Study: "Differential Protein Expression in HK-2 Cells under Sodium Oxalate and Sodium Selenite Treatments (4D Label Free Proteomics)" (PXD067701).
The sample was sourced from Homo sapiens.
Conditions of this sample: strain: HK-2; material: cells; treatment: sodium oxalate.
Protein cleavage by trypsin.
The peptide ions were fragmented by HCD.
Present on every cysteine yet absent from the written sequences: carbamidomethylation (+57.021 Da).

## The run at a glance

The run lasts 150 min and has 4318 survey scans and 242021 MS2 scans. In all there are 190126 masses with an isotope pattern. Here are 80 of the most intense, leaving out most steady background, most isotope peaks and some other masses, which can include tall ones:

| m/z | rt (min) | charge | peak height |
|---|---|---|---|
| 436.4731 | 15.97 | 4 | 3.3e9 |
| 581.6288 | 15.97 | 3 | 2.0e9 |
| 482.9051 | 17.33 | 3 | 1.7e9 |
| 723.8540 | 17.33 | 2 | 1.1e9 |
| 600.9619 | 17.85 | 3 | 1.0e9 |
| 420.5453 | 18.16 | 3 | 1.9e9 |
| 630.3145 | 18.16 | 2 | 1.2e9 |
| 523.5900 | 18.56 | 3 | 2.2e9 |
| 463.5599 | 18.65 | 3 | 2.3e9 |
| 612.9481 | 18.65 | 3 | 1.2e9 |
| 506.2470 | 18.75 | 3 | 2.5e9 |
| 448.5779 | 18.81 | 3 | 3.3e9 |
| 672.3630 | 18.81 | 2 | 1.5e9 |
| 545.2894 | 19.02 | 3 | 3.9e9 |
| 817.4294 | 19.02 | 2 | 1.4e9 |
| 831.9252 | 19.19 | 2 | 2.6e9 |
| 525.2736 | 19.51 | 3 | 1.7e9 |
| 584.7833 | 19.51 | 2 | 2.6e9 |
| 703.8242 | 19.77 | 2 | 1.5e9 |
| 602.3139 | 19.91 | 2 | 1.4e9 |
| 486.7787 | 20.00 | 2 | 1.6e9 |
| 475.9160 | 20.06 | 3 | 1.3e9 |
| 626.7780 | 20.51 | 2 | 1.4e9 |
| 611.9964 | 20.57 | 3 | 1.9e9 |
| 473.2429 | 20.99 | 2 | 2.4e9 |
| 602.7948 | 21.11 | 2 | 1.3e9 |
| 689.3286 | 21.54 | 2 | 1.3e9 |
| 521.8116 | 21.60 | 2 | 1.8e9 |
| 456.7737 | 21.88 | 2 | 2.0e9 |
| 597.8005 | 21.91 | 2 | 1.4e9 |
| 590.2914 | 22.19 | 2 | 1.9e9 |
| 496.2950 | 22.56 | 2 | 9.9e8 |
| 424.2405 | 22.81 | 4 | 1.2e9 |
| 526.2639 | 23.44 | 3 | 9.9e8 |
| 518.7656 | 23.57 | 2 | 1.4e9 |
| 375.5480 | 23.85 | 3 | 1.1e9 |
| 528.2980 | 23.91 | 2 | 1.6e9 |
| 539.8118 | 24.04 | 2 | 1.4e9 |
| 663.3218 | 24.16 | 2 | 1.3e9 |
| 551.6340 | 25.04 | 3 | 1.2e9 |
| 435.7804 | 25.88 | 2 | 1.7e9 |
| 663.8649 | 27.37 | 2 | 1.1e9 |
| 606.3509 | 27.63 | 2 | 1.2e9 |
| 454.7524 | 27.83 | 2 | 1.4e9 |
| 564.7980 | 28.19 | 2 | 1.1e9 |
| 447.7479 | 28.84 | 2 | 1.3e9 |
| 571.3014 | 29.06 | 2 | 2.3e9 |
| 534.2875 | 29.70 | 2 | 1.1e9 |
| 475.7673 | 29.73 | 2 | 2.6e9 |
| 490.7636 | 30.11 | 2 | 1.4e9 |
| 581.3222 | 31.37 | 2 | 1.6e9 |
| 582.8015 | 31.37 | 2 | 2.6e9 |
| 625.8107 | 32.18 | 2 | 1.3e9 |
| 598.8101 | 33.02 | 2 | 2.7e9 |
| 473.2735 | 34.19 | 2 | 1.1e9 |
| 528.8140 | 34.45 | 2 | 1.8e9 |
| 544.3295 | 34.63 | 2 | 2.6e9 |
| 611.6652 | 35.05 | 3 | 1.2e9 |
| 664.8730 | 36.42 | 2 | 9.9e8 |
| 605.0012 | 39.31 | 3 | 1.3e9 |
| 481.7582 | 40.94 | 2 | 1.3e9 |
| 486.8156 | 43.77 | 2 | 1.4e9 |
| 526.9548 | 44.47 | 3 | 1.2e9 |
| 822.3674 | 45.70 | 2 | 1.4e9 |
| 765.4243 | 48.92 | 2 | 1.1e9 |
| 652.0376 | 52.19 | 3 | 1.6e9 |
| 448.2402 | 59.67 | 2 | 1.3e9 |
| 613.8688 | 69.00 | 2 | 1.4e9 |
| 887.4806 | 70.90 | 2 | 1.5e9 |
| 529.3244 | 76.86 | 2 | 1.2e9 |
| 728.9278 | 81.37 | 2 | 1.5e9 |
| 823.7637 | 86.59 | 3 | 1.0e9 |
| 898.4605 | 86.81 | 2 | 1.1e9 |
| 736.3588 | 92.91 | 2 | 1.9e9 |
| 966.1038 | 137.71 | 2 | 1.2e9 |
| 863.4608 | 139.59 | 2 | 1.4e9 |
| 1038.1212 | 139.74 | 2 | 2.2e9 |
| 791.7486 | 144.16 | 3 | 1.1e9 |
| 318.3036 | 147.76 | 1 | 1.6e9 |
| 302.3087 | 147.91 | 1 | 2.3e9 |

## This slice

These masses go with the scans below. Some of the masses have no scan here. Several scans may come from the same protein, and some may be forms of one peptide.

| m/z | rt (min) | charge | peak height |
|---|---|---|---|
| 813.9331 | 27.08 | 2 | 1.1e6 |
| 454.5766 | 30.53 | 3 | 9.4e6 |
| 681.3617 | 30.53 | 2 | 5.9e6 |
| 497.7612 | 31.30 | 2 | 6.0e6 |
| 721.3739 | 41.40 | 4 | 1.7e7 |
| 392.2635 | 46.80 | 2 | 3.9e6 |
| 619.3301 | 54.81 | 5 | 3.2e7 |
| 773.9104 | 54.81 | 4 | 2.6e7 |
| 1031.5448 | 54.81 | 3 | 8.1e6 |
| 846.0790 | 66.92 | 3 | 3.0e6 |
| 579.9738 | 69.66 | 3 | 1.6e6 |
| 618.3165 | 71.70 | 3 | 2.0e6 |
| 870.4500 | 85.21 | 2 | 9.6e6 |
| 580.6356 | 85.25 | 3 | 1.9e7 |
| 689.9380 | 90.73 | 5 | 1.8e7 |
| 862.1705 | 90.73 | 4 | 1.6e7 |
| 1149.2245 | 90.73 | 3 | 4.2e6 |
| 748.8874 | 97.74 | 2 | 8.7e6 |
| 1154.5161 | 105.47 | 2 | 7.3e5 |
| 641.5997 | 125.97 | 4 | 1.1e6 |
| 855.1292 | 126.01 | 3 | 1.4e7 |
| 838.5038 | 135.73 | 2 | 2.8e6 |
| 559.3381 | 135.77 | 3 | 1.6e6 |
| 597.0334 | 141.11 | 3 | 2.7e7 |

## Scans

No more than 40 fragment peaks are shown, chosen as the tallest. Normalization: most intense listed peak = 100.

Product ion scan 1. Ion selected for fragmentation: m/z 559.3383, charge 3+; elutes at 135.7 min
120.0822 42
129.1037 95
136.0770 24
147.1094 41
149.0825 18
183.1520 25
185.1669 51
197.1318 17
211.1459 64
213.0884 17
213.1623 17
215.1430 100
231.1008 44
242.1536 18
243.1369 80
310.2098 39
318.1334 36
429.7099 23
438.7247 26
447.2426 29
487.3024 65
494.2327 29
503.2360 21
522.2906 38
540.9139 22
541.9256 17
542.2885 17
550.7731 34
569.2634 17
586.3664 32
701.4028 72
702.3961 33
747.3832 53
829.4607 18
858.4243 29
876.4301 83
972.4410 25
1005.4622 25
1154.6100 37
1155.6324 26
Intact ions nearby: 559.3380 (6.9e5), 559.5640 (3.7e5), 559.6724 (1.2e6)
Peptide matches:
1. LVPLVPDLQDVAQLR | very high
Marked peaks:
120.0822 42 unassigned
129.1037 95 unassigned
136.0770 24 unassigned
147.1094 41 unassigned
149.0825 18 unassigned
183.1520 25 unassigned
185.1669 51 a2
197.1318 17 unassigned
211.1459 64 unassigned
213.0884 17 unassigned
213.1623 17 b2
215.1430 100 unassigned
231.1008 44 unassigned
242.1536 18 unassigned
243.1369 80 unassigned
310.2098 39 b3
318.1334 36 unassigned
429.7099 23 unassigned
438.7247 26 unassigned
447.2426 29 unassigned
487.3024 65 y4
494.2327 29 unassigned
503.2360 21 unassigned
522.2906 38 unassigned
540.9139 22 unassigned
541.9256 17 unassigned
542.2885 17 unassigned
550.7731 34 unassigned
569.2634 17 int PDLQD
586.3664 32 y5
701.4028 72 y6
702.3961 33 unassigned
747.3832 53 unassigned
829.4607 18 y7
858.4243 29 unassigned
876.4301 83 unassigned
972.4410 25 unassigned
1005.4622 25 unassigned
1154.6100 37 y10
1155.6324 26 unassigned

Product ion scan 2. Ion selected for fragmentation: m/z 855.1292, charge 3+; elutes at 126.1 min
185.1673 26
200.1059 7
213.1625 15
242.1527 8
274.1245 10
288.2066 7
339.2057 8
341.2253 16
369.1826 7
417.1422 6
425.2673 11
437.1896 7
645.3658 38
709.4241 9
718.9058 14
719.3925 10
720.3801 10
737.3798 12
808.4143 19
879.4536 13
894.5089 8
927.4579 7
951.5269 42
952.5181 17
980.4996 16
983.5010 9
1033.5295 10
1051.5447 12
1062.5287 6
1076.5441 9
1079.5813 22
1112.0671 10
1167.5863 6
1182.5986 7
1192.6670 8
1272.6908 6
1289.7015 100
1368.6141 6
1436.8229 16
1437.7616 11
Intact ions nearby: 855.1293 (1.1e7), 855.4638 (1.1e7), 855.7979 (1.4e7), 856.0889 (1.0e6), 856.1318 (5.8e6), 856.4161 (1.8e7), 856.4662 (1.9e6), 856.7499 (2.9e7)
Peptide matches:
1. VLQASVLDDWFPLQGGQGQVHLR | very high
Marked peaks:
185.1673 26 a2
200.1059 7 int QA
213.1625 15 b2
242.1527 8 int LQ
274.1245 10 unassigned
288.2066 7 y2
339.2057 8 int PLQ
341.2253 16 b3
369.1826 7 unassigned
417.1422 6 int DDW
425.2673 11 y3
437.1896 7 unassigned
645.3658 38 y12^2
709.4241 9 y6
718.9058 14 y13^2
719.3925 10 unassigned
720.3801 10 unassigned
737.3798 12 unassigned
808.4143 19 unassigned
879.4536 13 unassigned
894.5089 8 y8
927.4579 7 unassigned
951.5269 42 y9
952.5181 17 unassigned
980.4996 16 unassigned
983.5010 9 y17^2
1033.5295 10 unassigned
1051.5447 12 unassigned
1062.5287 6 unassigned
1076.5441 9 y19^2
1079.5813 22 y10
1112.0671 10 y20^2
1167.5863 6 y21-NH3^2
1182.5986 7 unassigned
1192.6670 8 y11
1272.6908 6 y12-NH3
1289.7015 100 y12
1368.6141 6 unassigned
1436.8229 16 unassigned
1437.7616 11 unassigned

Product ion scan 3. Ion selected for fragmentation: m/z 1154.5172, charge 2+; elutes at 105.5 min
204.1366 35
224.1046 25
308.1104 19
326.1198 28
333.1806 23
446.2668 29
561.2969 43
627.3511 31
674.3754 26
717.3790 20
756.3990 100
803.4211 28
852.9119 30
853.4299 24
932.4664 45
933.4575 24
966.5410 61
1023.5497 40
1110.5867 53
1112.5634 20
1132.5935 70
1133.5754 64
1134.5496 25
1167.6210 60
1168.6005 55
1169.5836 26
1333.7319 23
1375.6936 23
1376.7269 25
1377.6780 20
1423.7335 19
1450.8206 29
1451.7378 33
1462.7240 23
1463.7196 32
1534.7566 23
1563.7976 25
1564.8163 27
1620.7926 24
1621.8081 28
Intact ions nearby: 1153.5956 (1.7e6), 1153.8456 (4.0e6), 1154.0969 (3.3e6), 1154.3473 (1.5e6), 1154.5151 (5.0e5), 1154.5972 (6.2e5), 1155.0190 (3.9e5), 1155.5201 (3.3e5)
Peptide matches:
1. EGSTHNWQHITDQIGMFCF | low
Marked peaks:
204.1366 35 unassigned
224.1046 25 unassigned
308.1104 19 unassigned
326.1198 28 y2
333.1806 23 unassigned
446.2668 29 unassigned
561.2969 43 unassigned
627.3511 31 unassigned
674.3754 26 unassigned
717.3790 20 unassigned
756.3990 100 unassigned
803.4211 28 unassigned
852.9119 30 unassigned
853.4299 24 unassigned
932.4664 45 unassigned
933.4575 24 unassigned
966.5410 61 unassigned
1023.5497 40 unassigned
1110.5867 53 unassigned
1112.5634 20 unassigned
1132.5935 70 unassigned
1133.5754 64 unassigned
1134.5496 25 unassigned
1167.6210 60 unassigned
1168.6005 55 unassigned
1169.5836 26 unassigned
1333.7319 23 unassigned
1375.6936 23 unassigned
1376.7269 25 unassigned
1377.6780 20 unassigned
1423.7335 19 unassigned
1450.8206 29 unassigned
1451.7378 33 unassigned
1462.7240 23 unassigned
1463.7196 32 unassigned
1534.7566 23 unassigned
1563.7976 25 unassigned
1564.8163 27 unassigned
1620.7926 24 unassigned
1621.8081 28 unassigned

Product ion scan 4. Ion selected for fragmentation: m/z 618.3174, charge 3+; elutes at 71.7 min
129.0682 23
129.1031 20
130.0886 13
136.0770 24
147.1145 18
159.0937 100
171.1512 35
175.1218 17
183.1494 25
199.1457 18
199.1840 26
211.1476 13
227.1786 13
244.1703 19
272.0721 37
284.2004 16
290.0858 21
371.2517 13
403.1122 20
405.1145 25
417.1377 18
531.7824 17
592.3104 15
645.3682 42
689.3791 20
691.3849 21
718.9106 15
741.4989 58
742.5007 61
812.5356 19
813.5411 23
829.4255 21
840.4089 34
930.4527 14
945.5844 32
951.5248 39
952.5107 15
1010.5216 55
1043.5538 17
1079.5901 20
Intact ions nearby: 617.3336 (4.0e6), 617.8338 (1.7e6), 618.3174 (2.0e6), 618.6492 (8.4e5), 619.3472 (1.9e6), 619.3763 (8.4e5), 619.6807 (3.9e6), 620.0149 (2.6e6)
Relative to scan 2, this peptide measures about 710.44 Da lighter. The peaks in common include scan 2's y9, y10, y12^2 and y13^2.
Peptide matches:
1. DDWFPLQGGQGQVHLR | high
Marked peaks:
129.0682 23 unassigned
129.1031 20 unassigned
130.0886 13 unassigned
136.0770 24 unassigned
147.1145 18 unassigned
159.0937 100 imm(W)
171.1512 35 unassigned
175.1218 17 y1
183.1494 25 unassigned
199.1457 18 unassigned
199.1840 26 unassigned
211.1476 13 unassigned
227.1786 13 unassigned
244.1703 19 unassigned
272.0721 37 unassigned
284.2004 16 unassigned
290.0858 21 unassigned
371.2517 13 unassigned
403.1122 20 unassigned
405.1145 25 unassigned
417.1377 18 unassigned
531.7824 17 y10-NH3^2
592.3104 15 unassigned
645.3682 42 y12^2
689.3791 20 unassigned
691.3849 21 unassigned
718.9106 15 y13^2
741.4989 58 unassigned
742.5007 61 unassigned
812.5356 19 unassigned
813.5411 23 unassigned
829.4255 21 unassigned
840.4089 34 unassigned
930.4527 14 unassigned
945.5844 32 unassigned
951.5248 39 y9
952.5107 15 unassigned
1010.5216 55 unassigned
1043.5538 17 unassigned
1079.5901 20 y10

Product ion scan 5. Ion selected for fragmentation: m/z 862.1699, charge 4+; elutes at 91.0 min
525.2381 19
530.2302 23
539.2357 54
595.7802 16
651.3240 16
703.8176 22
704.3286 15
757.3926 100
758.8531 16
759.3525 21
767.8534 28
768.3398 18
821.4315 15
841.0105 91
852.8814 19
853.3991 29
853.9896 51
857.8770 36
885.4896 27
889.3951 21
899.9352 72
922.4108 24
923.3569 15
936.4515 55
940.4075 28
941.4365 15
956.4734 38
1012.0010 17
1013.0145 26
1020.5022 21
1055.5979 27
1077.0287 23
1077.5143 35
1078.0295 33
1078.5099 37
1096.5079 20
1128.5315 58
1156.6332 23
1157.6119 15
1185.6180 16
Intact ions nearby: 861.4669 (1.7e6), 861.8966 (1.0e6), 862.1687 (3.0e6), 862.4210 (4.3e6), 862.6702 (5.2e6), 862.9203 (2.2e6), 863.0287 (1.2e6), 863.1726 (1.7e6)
Peptide matches:
1. EGSTHNWQHITDQIGMFCFTGLKPEQVER | high
Marked peaks:
525.2381 19 unassigned
530.2302 23 b9-H2O^2
539.2357 54 b9^2
595.7802 16 b10^2
651.3240 16 unassigned
703.8176 22 b12^2
704.3286 15 unassigned
757.3926 100 y6
758.8531 16 b13-H2O^2
759.3525 21 b13-H2O^2 iso1
767.8534 28 b13^2
768.3398 18 unassigned
821.4315 15 unassigned
841.0105 91 unassigned
852.8814 19 b15^2
853.3991 29 unassigned
853.9896 51 unassigned
857.8770 36 unassigned
885.4896 27 y7
889.3951 21 unassigned
899.9352 72 y15^2
922.4108 24 unassigned
923.3569 15 b8-NH3
936.4515 55 unassigned
940.4075 28 b8
941.4365 15 unassigned
956.4734 38 y16^2
1012.0010 17 y17-NH3^2
1013.0145 26 unassigned
1020.5022 21 y17^2
1055.5979 27 y9
1077.0287 23 unassigned
1077.5143 35 unassigned
1078.0295 33 y18^2
1078.5099 37 unassigned
1096.5079 20 unassigned
1128.5315 58 y19^2
1156.6332 23 y10
1157.6119 15 unassigned
1185.6180 16 unassigned

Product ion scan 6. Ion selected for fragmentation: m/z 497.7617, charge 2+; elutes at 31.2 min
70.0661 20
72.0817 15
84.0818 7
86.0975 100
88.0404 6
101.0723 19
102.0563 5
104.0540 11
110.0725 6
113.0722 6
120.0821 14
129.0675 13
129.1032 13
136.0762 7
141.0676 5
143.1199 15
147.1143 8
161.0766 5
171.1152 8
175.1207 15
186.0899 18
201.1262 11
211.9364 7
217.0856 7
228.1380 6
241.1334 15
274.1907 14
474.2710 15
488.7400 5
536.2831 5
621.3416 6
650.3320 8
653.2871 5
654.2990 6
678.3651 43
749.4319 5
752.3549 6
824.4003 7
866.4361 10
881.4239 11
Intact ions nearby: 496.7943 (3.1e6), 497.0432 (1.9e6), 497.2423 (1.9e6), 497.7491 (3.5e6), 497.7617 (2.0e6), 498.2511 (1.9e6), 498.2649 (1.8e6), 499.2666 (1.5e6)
Peptide matches:
1. IGGLAEFCK | moderate
Marked peaks:
70.0661 20 unassigned
72.0817 15 unassigned
84.0818 7 imm(K-NH3)
86.0975 100 imm(L/I)
88.0404 6 unassigned
101.0723 19 unassigned
102.0563 5 imm(E)
104.0540 11 unassigned
110.0725 6 unassigned
113.0722 6 unassigned
120.0821 14 imm(F)
129.0675 13 unassigned
129.1032 13 y1-H2O
136.0762 7 unassigned
141.0676 5 unassigned
143.1199 15 a2
147.1143 8 y1
161.0766 5 unassigned
171.1152 8 b2
175.1207 15 unassigned
186.0899 18 unassigned
201.1262 11 unassigned
211.9364 7 unassigned
217.0856 7 unassigned
228.1380 6 b3
241.1334 15 unassigned
274.1907 14 unassigned
474.2710 15 unassigned
488.7400 5 unassigned
536.2831 5 unassigned
621.3416 6 unassigned
650.3320 8 unassigned
653.2871 5 unassigned
654.2990 6 y5
678.3651 43 unassigned
749.4319 5 unassigned
752.3549 6 unassigned
824.4003 7 y7
866.4361 10 unassigned
881.4239 11 y8

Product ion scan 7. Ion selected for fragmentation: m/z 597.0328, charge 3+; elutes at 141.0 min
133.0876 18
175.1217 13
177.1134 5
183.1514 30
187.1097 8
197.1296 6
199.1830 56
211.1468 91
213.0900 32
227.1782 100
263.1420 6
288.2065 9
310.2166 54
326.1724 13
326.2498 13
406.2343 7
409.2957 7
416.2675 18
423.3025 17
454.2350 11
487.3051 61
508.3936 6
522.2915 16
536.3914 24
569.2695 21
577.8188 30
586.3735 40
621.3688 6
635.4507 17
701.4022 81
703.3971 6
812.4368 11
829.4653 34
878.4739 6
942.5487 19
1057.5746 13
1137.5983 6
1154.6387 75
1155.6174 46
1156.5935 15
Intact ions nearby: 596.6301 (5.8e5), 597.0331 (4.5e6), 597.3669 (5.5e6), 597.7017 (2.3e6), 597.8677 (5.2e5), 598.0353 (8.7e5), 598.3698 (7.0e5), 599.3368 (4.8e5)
Relative to scan 1, this peptide measures about 113.08 Da heavier. The peaks in common include scan 1's y4, y5, y6 and y7. Moved by the same mass: scan 1's b2 to 326.2498 (b3 here), b3 to 423.3025 (b4 here).
Peptide matches:
1. LLVPLVPDLQDVAQLR | very high
Marked peaks:
133.0876 18 unassigned
175.1217 13 y1
177.1134 5 unassigned
183.1514 30 int PL-CO
187.1097 8 unassigned
197.1296 6 int VP
199.1830 56 a2
211.1468 91 int PL
213.0900 32 int PD
227.1782 100 b2
263.1420 6 unassigned
288.2065 9 y2
310.2166 54 int LVP
326.1724 13 int PDL
326.2498 13 b3
406.2343 7 y7-H2O^2
409.2957 7 unassigned
416.2675 18 y3
423.3025 17 b4
454.2350 11 int PDLQ
487.3051 61 y4
508.3936 6 a5
522.2915 16 unassigned
536.3914 24 b5
569.2695 21 unassigned
577.8188 30 y10^2
586.3735 40 y5
621.3688 6 unassigned
635.4507 17 b6
701.4022 81 y6
703.3971 6 unassigned
812.4368 11 y7-NH3
829.4653 34 y7
878.4739 6 unassigned
942.5487 19 y8
1057.5746 13 y9
1137.5983 6 y10-NH3
1154.6387 75 y10
1155.6174 46 unassigned
1156.5935 15 unassigned

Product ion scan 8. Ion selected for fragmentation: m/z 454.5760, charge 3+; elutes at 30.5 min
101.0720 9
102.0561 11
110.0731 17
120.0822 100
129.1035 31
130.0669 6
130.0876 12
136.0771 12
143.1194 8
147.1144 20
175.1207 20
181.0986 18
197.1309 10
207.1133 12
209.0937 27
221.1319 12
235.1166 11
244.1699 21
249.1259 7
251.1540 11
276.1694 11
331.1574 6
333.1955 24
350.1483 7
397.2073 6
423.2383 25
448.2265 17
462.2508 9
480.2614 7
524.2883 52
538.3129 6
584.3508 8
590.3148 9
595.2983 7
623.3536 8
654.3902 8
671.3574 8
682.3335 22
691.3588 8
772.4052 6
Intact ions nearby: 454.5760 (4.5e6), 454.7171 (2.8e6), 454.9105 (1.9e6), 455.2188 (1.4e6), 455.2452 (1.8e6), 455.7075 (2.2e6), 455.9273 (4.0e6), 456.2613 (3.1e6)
Peptide matches:
1. NPHLQTFTFTR | very high
Marked peaks:
101.0720 9 imm(Q)
102.0561 11 unassigned
110.0731 17 imm(H)
120.0822 100 imm(F)
129.1035 31 unassigned
130.0669 6 unassigned
130.0876 12 unassigned
136.0771 12 unassigned
143.1194 8 unassigned
147.1144 20 unassigned
175.1207 20 y1
181.0986 18 unassigned
197.1309 10 unassigned
207.1133 12 unassigned
209.0937 27 unassigned
221.1319 12 int TF-CO
235.1166 11 unassigned
244.1699 21 unassigned
249.1259 7 int TF
251.1540 11 int HL
276.1694 11 y2
331.1574 6 b3-H2O
333.1955 24 unassigned
350.1483 7 unassigned
397.2073 6 unassigned
423.2383 25 y3
448.2265 17 unassigned
462.2508 9 b4
480.2614 7 int HLQT
524.2883 52 y4
538.3129 6 unassigned
584.3508 8 unassigned
590.3148 9 b5
595.2983 7 unassigned
623.3536 8 unassigned
654.3902 8 unassigned
671.3574 8 y5
682.3335 22 unassigned
691.3588 8 b6
772.4052 6 y6

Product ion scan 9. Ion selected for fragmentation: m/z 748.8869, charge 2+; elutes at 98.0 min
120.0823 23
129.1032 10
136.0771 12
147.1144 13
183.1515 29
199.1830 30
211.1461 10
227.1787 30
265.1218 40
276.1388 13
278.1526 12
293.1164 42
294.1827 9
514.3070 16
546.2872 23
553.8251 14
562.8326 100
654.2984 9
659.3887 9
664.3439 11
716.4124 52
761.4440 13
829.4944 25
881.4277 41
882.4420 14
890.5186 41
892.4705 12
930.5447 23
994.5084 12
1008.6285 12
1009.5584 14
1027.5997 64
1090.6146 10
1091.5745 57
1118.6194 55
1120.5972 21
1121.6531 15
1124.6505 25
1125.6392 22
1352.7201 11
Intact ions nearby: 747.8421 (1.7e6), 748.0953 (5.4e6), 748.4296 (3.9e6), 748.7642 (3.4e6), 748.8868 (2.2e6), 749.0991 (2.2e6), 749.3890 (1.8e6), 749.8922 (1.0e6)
Peptide matches:
1. EYLPIGGLAEFCK | very high
Marked peaks:
120.0823 23 imm(F)
129.1032 10 y1-H2O
136.0771 12 imm(Y)
147.1144 13 y1
183.1515 29 unassigned
199.1830 30 unassigned
211.1461 10 unassigned
227.1787 30 unassigned
265.1218 40 a2
276.1388 13 unassigned
278.1526 12 unassigned
293.1164 42 b2
294.1827 9 unassigned
514.3070 16 unassigned
546.2872 23 y10^2
553.8251 14 unassigned
562.8326 100 unassigned
654.2984 9 y5
659.3887 9 unassigned
664.3439 11 unassigned
716.4124 52 unassigned
761.4440 13 unassigned
829.4944 25 unassigned
881.4277 41 y8
882.4420 14 unassigned
890.5186 41 unassigned
892.4705 12 unassigned
930.5447 23 unassigned
994.5084 12 y9
1008.6285 12 unassigned
1009.5584 14 unassigned
1027.5997 64 unassigned
1090.6146 10 unassigned
1091.5745 57 y10
1118.6194 55 unassigned
1120.5972 21 unassigned
1121.6531 15 unassigned
1124.6505 25 unassigned
1125.6392 22 unassigned
1352.7201 11 unassigned
Apparently also in the isolation window: LLIQVGHEPMPPTLGTNVLGR, charge 3, m/z 748.10; its peaks: 227.1787: b2; 659.3887: y6; 716.4124: y7; 829.4944: y8; 890.5186: b8; 930.5447: y9; 1027.5997: y10; 1118.6194: b10; 1124.6505: y11

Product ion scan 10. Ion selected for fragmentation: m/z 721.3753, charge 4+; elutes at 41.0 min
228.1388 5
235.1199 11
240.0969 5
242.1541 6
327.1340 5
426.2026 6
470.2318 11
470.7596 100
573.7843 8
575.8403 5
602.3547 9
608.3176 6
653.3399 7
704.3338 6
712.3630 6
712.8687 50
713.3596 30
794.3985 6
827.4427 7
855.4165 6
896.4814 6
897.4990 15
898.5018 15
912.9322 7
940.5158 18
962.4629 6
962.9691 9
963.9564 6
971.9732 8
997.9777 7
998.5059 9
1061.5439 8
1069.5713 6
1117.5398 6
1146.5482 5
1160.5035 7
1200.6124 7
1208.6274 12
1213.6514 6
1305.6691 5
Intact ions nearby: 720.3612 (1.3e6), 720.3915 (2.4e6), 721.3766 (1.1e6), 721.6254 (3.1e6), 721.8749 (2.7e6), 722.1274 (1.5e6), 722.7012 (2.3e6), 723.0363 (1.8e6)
Peptide matches:
1. EQSVLLLHACAHNPTGVDPRPEQWK | low
Marked peaks:
228.1388 5 unassigned
235.1199 11 unassigned
240.0969 5 b2-H2O
242.1541 6 unassigned
327.1340 5 b3-H2O
426.2026 6 b4-H2O
470.2318 11 unassigned
470.7596 100 y7^2
573.7843 8 unassigned
575.8403 5 unassigned
602.3547 9 unassigned
608.3176 6 int PRPEQ
653.3399 7 b6-NH3
704.3338 6 unassigned
712.3630 6 unassigned
712.8687 50 unassigned
713.3596 30 unassigned
794.3985 6 int PRPEQW
827.4427 7 unassigned
855.4165 6 unassigned
896.4814 6 unassigned
897.4990 15 unassigned
898.5018 15 unassigned
912.9322 7 unassigned
940.5158 18 y7
962.4629 6 unassigned
962.9691 9 b18-H2O^2
963.9564 6 unassigned
971.9732 8 b18^2
997.9777 7 unassigned
998.5059 9 unassigned
1061.5439 8 unassigned
1069.5713 6 unassigned
1117.5398 6 unassigned
1146.5482 5 unassigned
1160.5035 7 unassigned
1200.6124 7 unassigned
1208.6274 12 unassigned
1213.6514 6 unassigned
1305.6691 5 unassigned

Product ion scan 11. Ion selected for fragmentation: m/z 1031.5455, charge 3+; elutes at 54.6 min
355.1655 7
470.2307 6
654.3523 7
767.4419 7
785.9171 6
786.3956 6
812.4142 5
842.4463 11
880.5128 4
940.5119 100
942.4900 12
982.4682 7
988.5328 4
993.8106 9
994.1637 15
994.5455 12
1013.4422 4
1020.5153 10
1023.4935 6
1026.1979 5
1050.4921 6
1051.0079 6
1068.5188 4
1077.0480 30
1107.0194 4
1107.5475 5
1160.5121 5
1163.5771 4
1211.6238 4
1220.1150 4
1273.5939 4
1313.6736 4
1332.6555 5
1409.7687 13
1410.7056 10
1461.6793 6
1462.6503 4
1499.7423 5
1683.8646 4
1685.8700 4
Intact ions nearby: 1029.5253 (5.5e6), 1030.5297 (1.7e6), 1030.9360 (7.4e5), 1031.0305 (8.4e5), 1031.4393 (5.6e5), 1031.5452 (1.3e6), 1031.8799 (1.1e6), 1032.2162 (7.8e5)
Peptide matches:
1. IPEQSVLLLHACAHNPTGVDPRPEQWK | high
Marked peaks:
355.1655 7 unassigned
470.2307 6 unassigned
654.3523 7 b6
767.4419 7 b7
785.9171 6 unassigned
786.3956 6 unassigned
812.4142 5 unassigned
842.4463 11 b15^2
880.5128 4 b8
940.5119 100 y7
942.4900 12 unassigned
982.4682 7 unassigned
988.5328 4 unassigned
993.8106 9 unassigned
994.1637 15 unassigned
994.5455 12 unassigned
1013.4422 4 unassigned
1020.5153 10 unassigned
1023.4935 6 unassigned
1026.1979 5 unassigned
1050.4921 6 y18^2
1051.0079 6 unassigned
1068.5188 4 b20-NH3^2
1077.0480 30 b20^2
1107.0194 4 y19^2
1107.5475 5 unassigned
1160.5121 5 unassigned
1163.5771 4 y20^2
1211.6238 4 y10
1220.1150 4 y21^2
1273.5939 4 unassigned
1313.6736 4 unassigned
1332.6555 5 unassigned
1409.7687 13 unassigned
1410.7056 10 unassigned
1461.6793 6 unassigned
1462.6503 4 unassigned
1499.7423 5 unassigned
1683.8646 4 b15
1685.8700 4 unassigned

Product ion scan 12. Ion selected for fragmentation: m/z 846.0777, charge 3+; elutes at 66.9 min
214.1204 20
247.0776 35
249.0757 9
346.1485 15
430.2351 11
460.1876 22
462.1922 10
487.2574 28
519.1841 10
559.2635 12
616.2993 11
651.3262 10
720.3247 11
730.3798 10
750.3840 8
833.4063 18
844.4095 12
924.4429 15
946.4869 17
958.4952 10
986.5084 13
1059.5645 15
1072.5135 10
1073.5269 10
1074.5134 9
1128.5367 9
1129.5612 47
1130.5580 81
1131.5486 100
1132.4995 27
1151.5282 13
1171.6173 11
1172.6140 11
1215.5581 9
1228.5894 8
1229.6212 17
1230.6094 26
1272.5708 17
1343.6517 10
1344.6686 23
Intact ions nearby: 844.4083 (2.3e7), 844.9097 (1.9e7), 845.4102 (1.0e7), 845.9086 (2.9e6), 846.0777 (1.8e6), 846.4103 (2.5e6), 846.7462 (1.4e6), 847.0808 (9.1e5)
Peptide matches:
1. DELEWKLSESGAIMTDLEENPK picked at isotope +2 | very low
Marked peaks:
214.1204 20 unassigned
247.0776 35 unassigned
249.0757 9 unassigned
346.1485 15 unassigned
430.2351 11 unassigned
460.1876 22 unassigned
462.1922 10 unassigned
487.2574 28 y4
519.1841 10 unassigned
559.2635 12 unassigned
616.2993 11 y5
651.3262 10 unassigned
720.3247 11 unassigned
730.3798 10 unassigned
750.3840 8 unassigned
833.4063 18 unassigned
844.4095 12 y7
924.4429 15 unassigned
946.4869 17 unassigned
958.4952 10 unassigned
986.5084 13 unassigned
1059.5645 15 unassigned
1072.5135 10 unassigned
1073.5269 10 unassigned
1074.5134 9 unassigned
1128.5367 9 unassigned
1129.5612 47 unassigned
1130.5580 81 b9
1131.5486 100 unassigned
1132.4995 27 unassigned
1151.5282 13 unassigned
1171.6173 11 unassigned
1172.6140 11 unassigned
1215.5581 9 unassigned
1228.5894 8 unassigned
1229.6212 17 unassigned
1230.6094 26 unassigned
1272.5708 17 unassigned
1343.6517 10 unassigned
1344.6686 23 unassigned

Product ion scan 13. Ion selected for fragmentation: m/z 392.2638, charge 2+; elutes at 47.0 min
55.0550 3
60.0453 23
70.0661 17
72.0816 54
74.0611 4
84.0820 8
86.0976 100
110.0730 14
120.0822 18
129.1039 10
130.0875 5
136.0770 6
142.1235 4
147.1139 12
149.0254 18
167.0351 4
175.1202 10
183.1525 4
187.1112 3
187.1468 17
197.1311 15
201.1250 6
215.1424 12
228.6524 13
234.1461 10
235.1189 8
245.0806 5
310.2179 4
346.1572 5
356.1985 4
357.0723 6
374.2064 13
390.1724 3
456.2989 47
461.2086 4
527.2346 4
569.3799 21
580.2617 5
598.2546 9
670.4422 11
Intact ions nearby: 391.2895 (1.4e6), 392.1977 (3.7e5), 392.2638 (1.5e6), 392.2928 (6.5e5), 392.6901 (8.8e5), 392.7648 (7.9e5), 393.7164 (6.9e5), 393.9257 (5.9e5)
Peptide matches:
1. LTLPLAR | moderate
Marked peaks:
55.0550 3 unassigned
60.0453 23 unassigned
70.0661 17 imm(P)
72.0816 54 unassigned
74.0611 4 imm(T)
84.0820 8 unassigned
86.0976 100 imm(L/I)
110.0730 14 unassigned
120.0822 18 unassigned
129.1039 10 unassigned
130.0875 5 unassigned
136.0770 6 unassigned
142.1235 4 unassigned
147.1139 12 unassigned
149.0254 18 unassigned
167.0351 4 unassigned
175.1202 10 y1
183.1525 4 unassigned
187.1112 3 unassigned
187.1468 17 a2
197.1311 15 b2-H2O
201.1250 6 unassigned
215.1424 12 b2
228.6524 13 y4^2
234.1461 10 unassigned
235.1189 8 unassigned
245.0806 5 unassigned
310.2179 4 b3-H2O
346.1572 5 unassigned
356.1985 4 unassigned
357.0723 6 unassigned
374.2064 13 unassigned
390.1724 3 unassigned
456.2989 47 y4
461.2086 4 unassigned
527.2346 4 unassigned
569.3799 21 y5
580.2617 5 unassigned
598.2546 9 unassigned
670.4422 11 y6

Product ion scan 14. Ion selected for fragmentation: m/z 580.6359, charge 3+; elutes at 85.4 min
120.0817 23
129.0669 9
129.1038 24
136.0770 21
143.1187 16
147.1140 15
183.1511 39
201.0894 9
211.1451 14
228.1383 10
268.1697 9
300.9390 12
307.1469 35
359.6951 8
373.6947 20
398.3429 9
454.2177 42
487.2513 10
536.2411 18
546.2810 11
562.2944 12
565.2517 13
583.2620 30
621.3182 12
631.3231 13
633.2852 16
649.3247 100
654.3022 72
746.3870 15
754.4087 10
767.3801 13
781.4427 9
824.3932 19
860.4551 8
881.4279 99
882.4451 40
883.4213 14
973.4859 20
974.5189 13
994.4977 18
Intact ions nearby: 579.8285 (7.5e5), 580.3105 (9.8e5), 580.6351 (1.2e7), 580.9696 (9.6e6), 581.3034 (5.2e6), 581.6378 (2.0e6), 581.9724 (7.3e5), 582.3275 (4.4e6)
Relative to scan 9, the neutral mass is about 243.13 Da heavier. Shared peaks include scan 9's y1, y5, y8, y9 and y10^2. Shifted by that mass: scan 9's b2 to 536.2411 (b4 here).
Peptide matches:
1. DKEYLPIGGLAEFCK | very high
Marked peaks:
120.0817 23 imm(F)
129.0669 9 unassigned
129.1038 24 y1-H2O
136.0770 21 imm(Y)
143.1187 16 unassigned
147.1140 15 y1
183.1511 39 int LP-CO
201.0894 9 int AE
211.1451 14 int LP
228.1383 10 int IGG
268.1697 9 int PIG
300.9390 12 unassigned
307.1469 35 y2
359.6951 8 unassigned
373.6947 20 b6^2
398.3429 9 unassigned
454.2177 42 y3
487.2513 10 b9^2
536.2411 18 b4
546.2810 11 y10^2
562.2944 12 unassigned
565.2517 13 y4-H2O
583.2620 30 y4
621.3182 12 unassigned
631.3231 13 b5-H2O
633.2852 16 unassigned
649.3247 100 b5
654.3022 72 y5
746.3870 15 b6
754.4087 10 unassigned
767.3801 13 y6
781.4427 9 unassigned
824.3932 19 y7
860.4551 8 unassigned
881.4279 99 y8
882.4451 40 unassigned
883.4213 14 unassigned
973.4859 20 b9
974.5189 13 unassigned
994.4977 18 y9

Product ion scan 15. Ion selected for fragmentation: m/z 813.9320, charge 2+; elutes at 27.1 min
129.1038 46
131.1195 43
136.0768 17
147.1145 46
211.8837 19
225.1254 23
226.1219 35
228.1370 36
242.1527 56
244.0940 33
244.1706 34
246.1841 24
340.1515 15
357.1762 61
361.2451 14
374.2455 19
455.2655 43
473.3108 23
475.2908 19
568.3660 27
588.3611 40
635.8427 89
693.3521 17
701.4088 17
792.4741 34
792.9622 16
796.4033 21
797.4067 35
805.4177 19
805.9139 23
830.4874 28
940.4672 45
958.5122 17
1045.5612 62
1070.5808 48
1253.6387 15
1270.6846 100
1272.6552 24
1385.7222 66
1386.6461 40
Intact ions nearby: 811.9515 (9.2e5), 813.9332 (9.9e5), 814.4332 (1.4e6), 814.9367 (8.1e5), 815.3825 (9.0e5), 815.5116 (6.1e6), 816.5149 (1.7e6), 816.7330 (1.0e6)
Peptide matches:
1. LQDPQSQELDVQVK | very high
Marked peaks:
129.1038 46 y1-H2O
131.1195 43 unassigned
136.0768 17 unassigned
147.1145 46 y1
211.8837 19 unassigned
225.1254 23 b2-NH3
226.1219 35 int PQ
228.1370 36 int VQ
242.1527 56 b2
244.0940 33 int QD
244.1706 34 unassigned
246.1841 24 y2
340.1515 15 b3-NH3
357.1762 61 b3
361.2451 14 unassigned
374.2455 19 y3
455.2655 43 unassigned
473.3108 23 y4
475.2908 19 unassigned
568.3660 27 unassigned
588.3611 40 unassigned
635.8427 89 y11^2
693.3521 17 y12^2
701.4088 17 y6
792.4741 34 unassigned
792.9622 16 unassigned
796.4033 21 unassigned
797.4067 35 unassigned
805.4177 19 p-NH3^2
805.9139 23 p-NH3^2 iso1
830.4874 28 unassigned
940.4672 45 unassigned
958.5122 17 y8
1045.5612 62 y9
1070.5808 48 unassigned
1253.6387 15 y11-NH3
1270.6846 100 y11
1272.6552 24 unassigned
1385.7222 66 y12
1386.6461 40 unassigned

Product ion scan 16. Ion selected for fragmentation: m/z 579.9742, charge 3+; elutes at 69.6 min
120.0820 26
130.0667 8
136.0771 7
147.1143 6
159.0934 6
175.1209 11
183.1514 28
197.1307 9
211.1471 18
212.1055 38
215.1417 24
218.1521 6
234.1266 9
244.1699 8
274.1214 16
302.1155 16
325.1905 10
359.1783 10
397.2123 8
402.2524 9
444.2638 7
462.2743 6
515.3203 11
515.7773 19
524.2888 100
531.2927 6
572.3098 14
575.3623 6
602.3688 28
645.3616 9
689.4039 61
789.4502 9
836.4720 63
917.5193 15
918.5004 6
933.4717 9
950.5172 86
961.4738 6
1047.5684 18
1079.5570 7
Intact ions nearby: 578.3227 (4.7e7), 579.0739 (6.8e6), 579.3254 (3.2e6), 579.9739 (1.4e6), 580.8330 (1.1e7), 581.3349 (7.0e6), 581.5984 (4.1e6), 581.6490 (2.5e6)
Peptide matches:
1. DWFPLQGGQGQVHLR | low
Marked peaks:
120.0820 26 imm(F)
130.0667 8 unassigned
136.0771 7 unassigned
147.1143 6 unassigned
159.0934 6 imm(W)
175.1209 11 y1
183.1514 28 unassigned
197.1307 9 unassigned
211.1471 18 unassigned
212.1055 38 unassigned
215.1417 24 unassigned
218.1521 6 unassigned
234.1266 9 unassigned
244.1699 8 unassigned
274.1214 16 a2
302.1155 16 b2
325.1905 10 unassigned
359.1783 10 unassigned
397.2123 8 unassigned
402.2524 9 unassigned
444.2638 7 unassigned
462.2743 6 unassigned
515.3203 11 unassigned
515.7773 19 unassigned
524.2888 100 unassigned
531.2927 6 unassigned
572.3098 14 unassigned
575.3623 6 unassigned
602.3688 28 unassigned
645.3616 9 y12^2
689.4039 61 unassigned
789.4502 9 unassigned
836.4720 63 unassigned
917.5193 15 unassigned
918.5004 6 unassigned
933.4717 9 unassigned
950.5172 86 unassigned
961.4738 6 unassigned
1047.5684 18 unassigned
1079.5570 7 y10

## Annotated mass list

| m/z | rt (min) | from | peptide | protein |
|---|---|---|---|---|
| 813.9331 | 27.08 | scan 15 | LQDPQSQELDVQVK | ESYT1 |
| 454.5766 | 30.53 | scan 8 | NPHLQTFTFTR | ESYT1 |
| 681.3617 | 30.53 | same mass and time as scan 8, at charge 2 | NPHLQTFTFTR | ESYT1 |
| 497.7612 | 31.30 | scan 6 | IGGLAEFCK (uncertain) | GOT2, if the peptide is right |
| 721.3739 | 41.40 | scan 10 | EQSVLLLHACAHNPTGVDPRPEQWK (uncertain) | GOT2, if the peptide is right |
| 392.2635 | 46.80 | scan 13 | LTLPLAR (uncertain) | ESYT1, if the peptide is right |
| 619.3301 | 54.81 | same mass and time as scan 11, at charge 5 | IPEQSVLLLHACAHNPTGVDPRPEQWK | GOT2 |
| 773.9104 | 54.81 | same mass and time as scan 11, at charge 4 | IPEQSVLLLHACAHNPTGVDPRPEQWK | GOT2 |
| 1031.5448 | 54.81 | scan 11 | IPEQSVLLLHACAHNPTGVDPRPEQWK | GOT2 |
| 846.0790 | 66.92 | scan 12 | DELEWKLSESGAIMTDLEENPK picked at isotope +2 (only a guess) | PDCL3, if the peptide is right |
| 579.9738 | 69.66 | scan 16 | DWFPLQGGQGQVHLR (only a guess) | ESYT1, if the peptide is right |
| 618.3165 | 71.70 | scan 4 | DDWFPLQGGQGQVHLR | ESYT1 |
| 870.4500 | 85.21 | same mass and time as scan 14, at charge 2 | DKEYLPIGGLAEFCK | GOT2 |
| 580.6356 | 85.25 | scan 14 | DKEYLPIGGLAEFCK | GOT2 |
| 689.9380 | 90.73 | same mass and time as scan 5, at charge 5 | EGSTHNWQHITDQIGMFCFTGLKPEQVER | GOT2 |
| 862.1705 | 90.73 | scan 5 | EGSTHNWQHITDQIGMFCFTGLKPEQVER | GOT2 |
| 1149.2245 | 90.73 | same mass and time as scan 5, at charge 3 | EGSTHNWQHITDQIGMFCFTGLKPEQVER | GOT2 |
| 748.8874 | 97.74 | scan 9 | EYLPIGGLAEFCK | GOT2 |
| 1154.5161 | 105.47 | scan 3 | EGSTHNWQHITDQIGMFCF (uncertain) | GOT2, if the peptide is right |
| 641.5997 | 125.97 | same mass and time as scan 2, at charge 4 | VLQASVLDDWFPLQGGQGQVHLR | ESYT1 |
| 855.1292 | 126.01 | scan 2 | VLQASVLDDWFPLQGGQGQVHLR | ESYT1 |
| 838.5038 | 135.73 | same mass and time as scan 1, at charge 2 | LVPLVPDLQDVAQLR | ESYT1 |
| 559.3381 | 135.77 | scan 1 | LVPLVPDLQDVAQLR | ESYT1 |
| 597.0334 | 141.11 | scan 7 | LLVPLVPDLQDVAQLR | ESYT1 |

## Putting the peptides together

- Scans 1, 2, 4, 7, 8 and 15: 6 peptides of Extended synaptotagmin-1 (ESYT1, Q9BSJ8). These scans cover residues 173-183, 308-323, 423-445 and 533-546 of its 1104 residues. Scans 13 and 16 may belong here too.
- Scans 5, 9, 11 and 14: 4 peptides of Aspartate aminotransferase, mitochondrial (GOT2, P00505). These scans cover residues 93-107, 201-227 and 365-393 of its 430 residues. Scans 3, 6 and 10 may belong here too.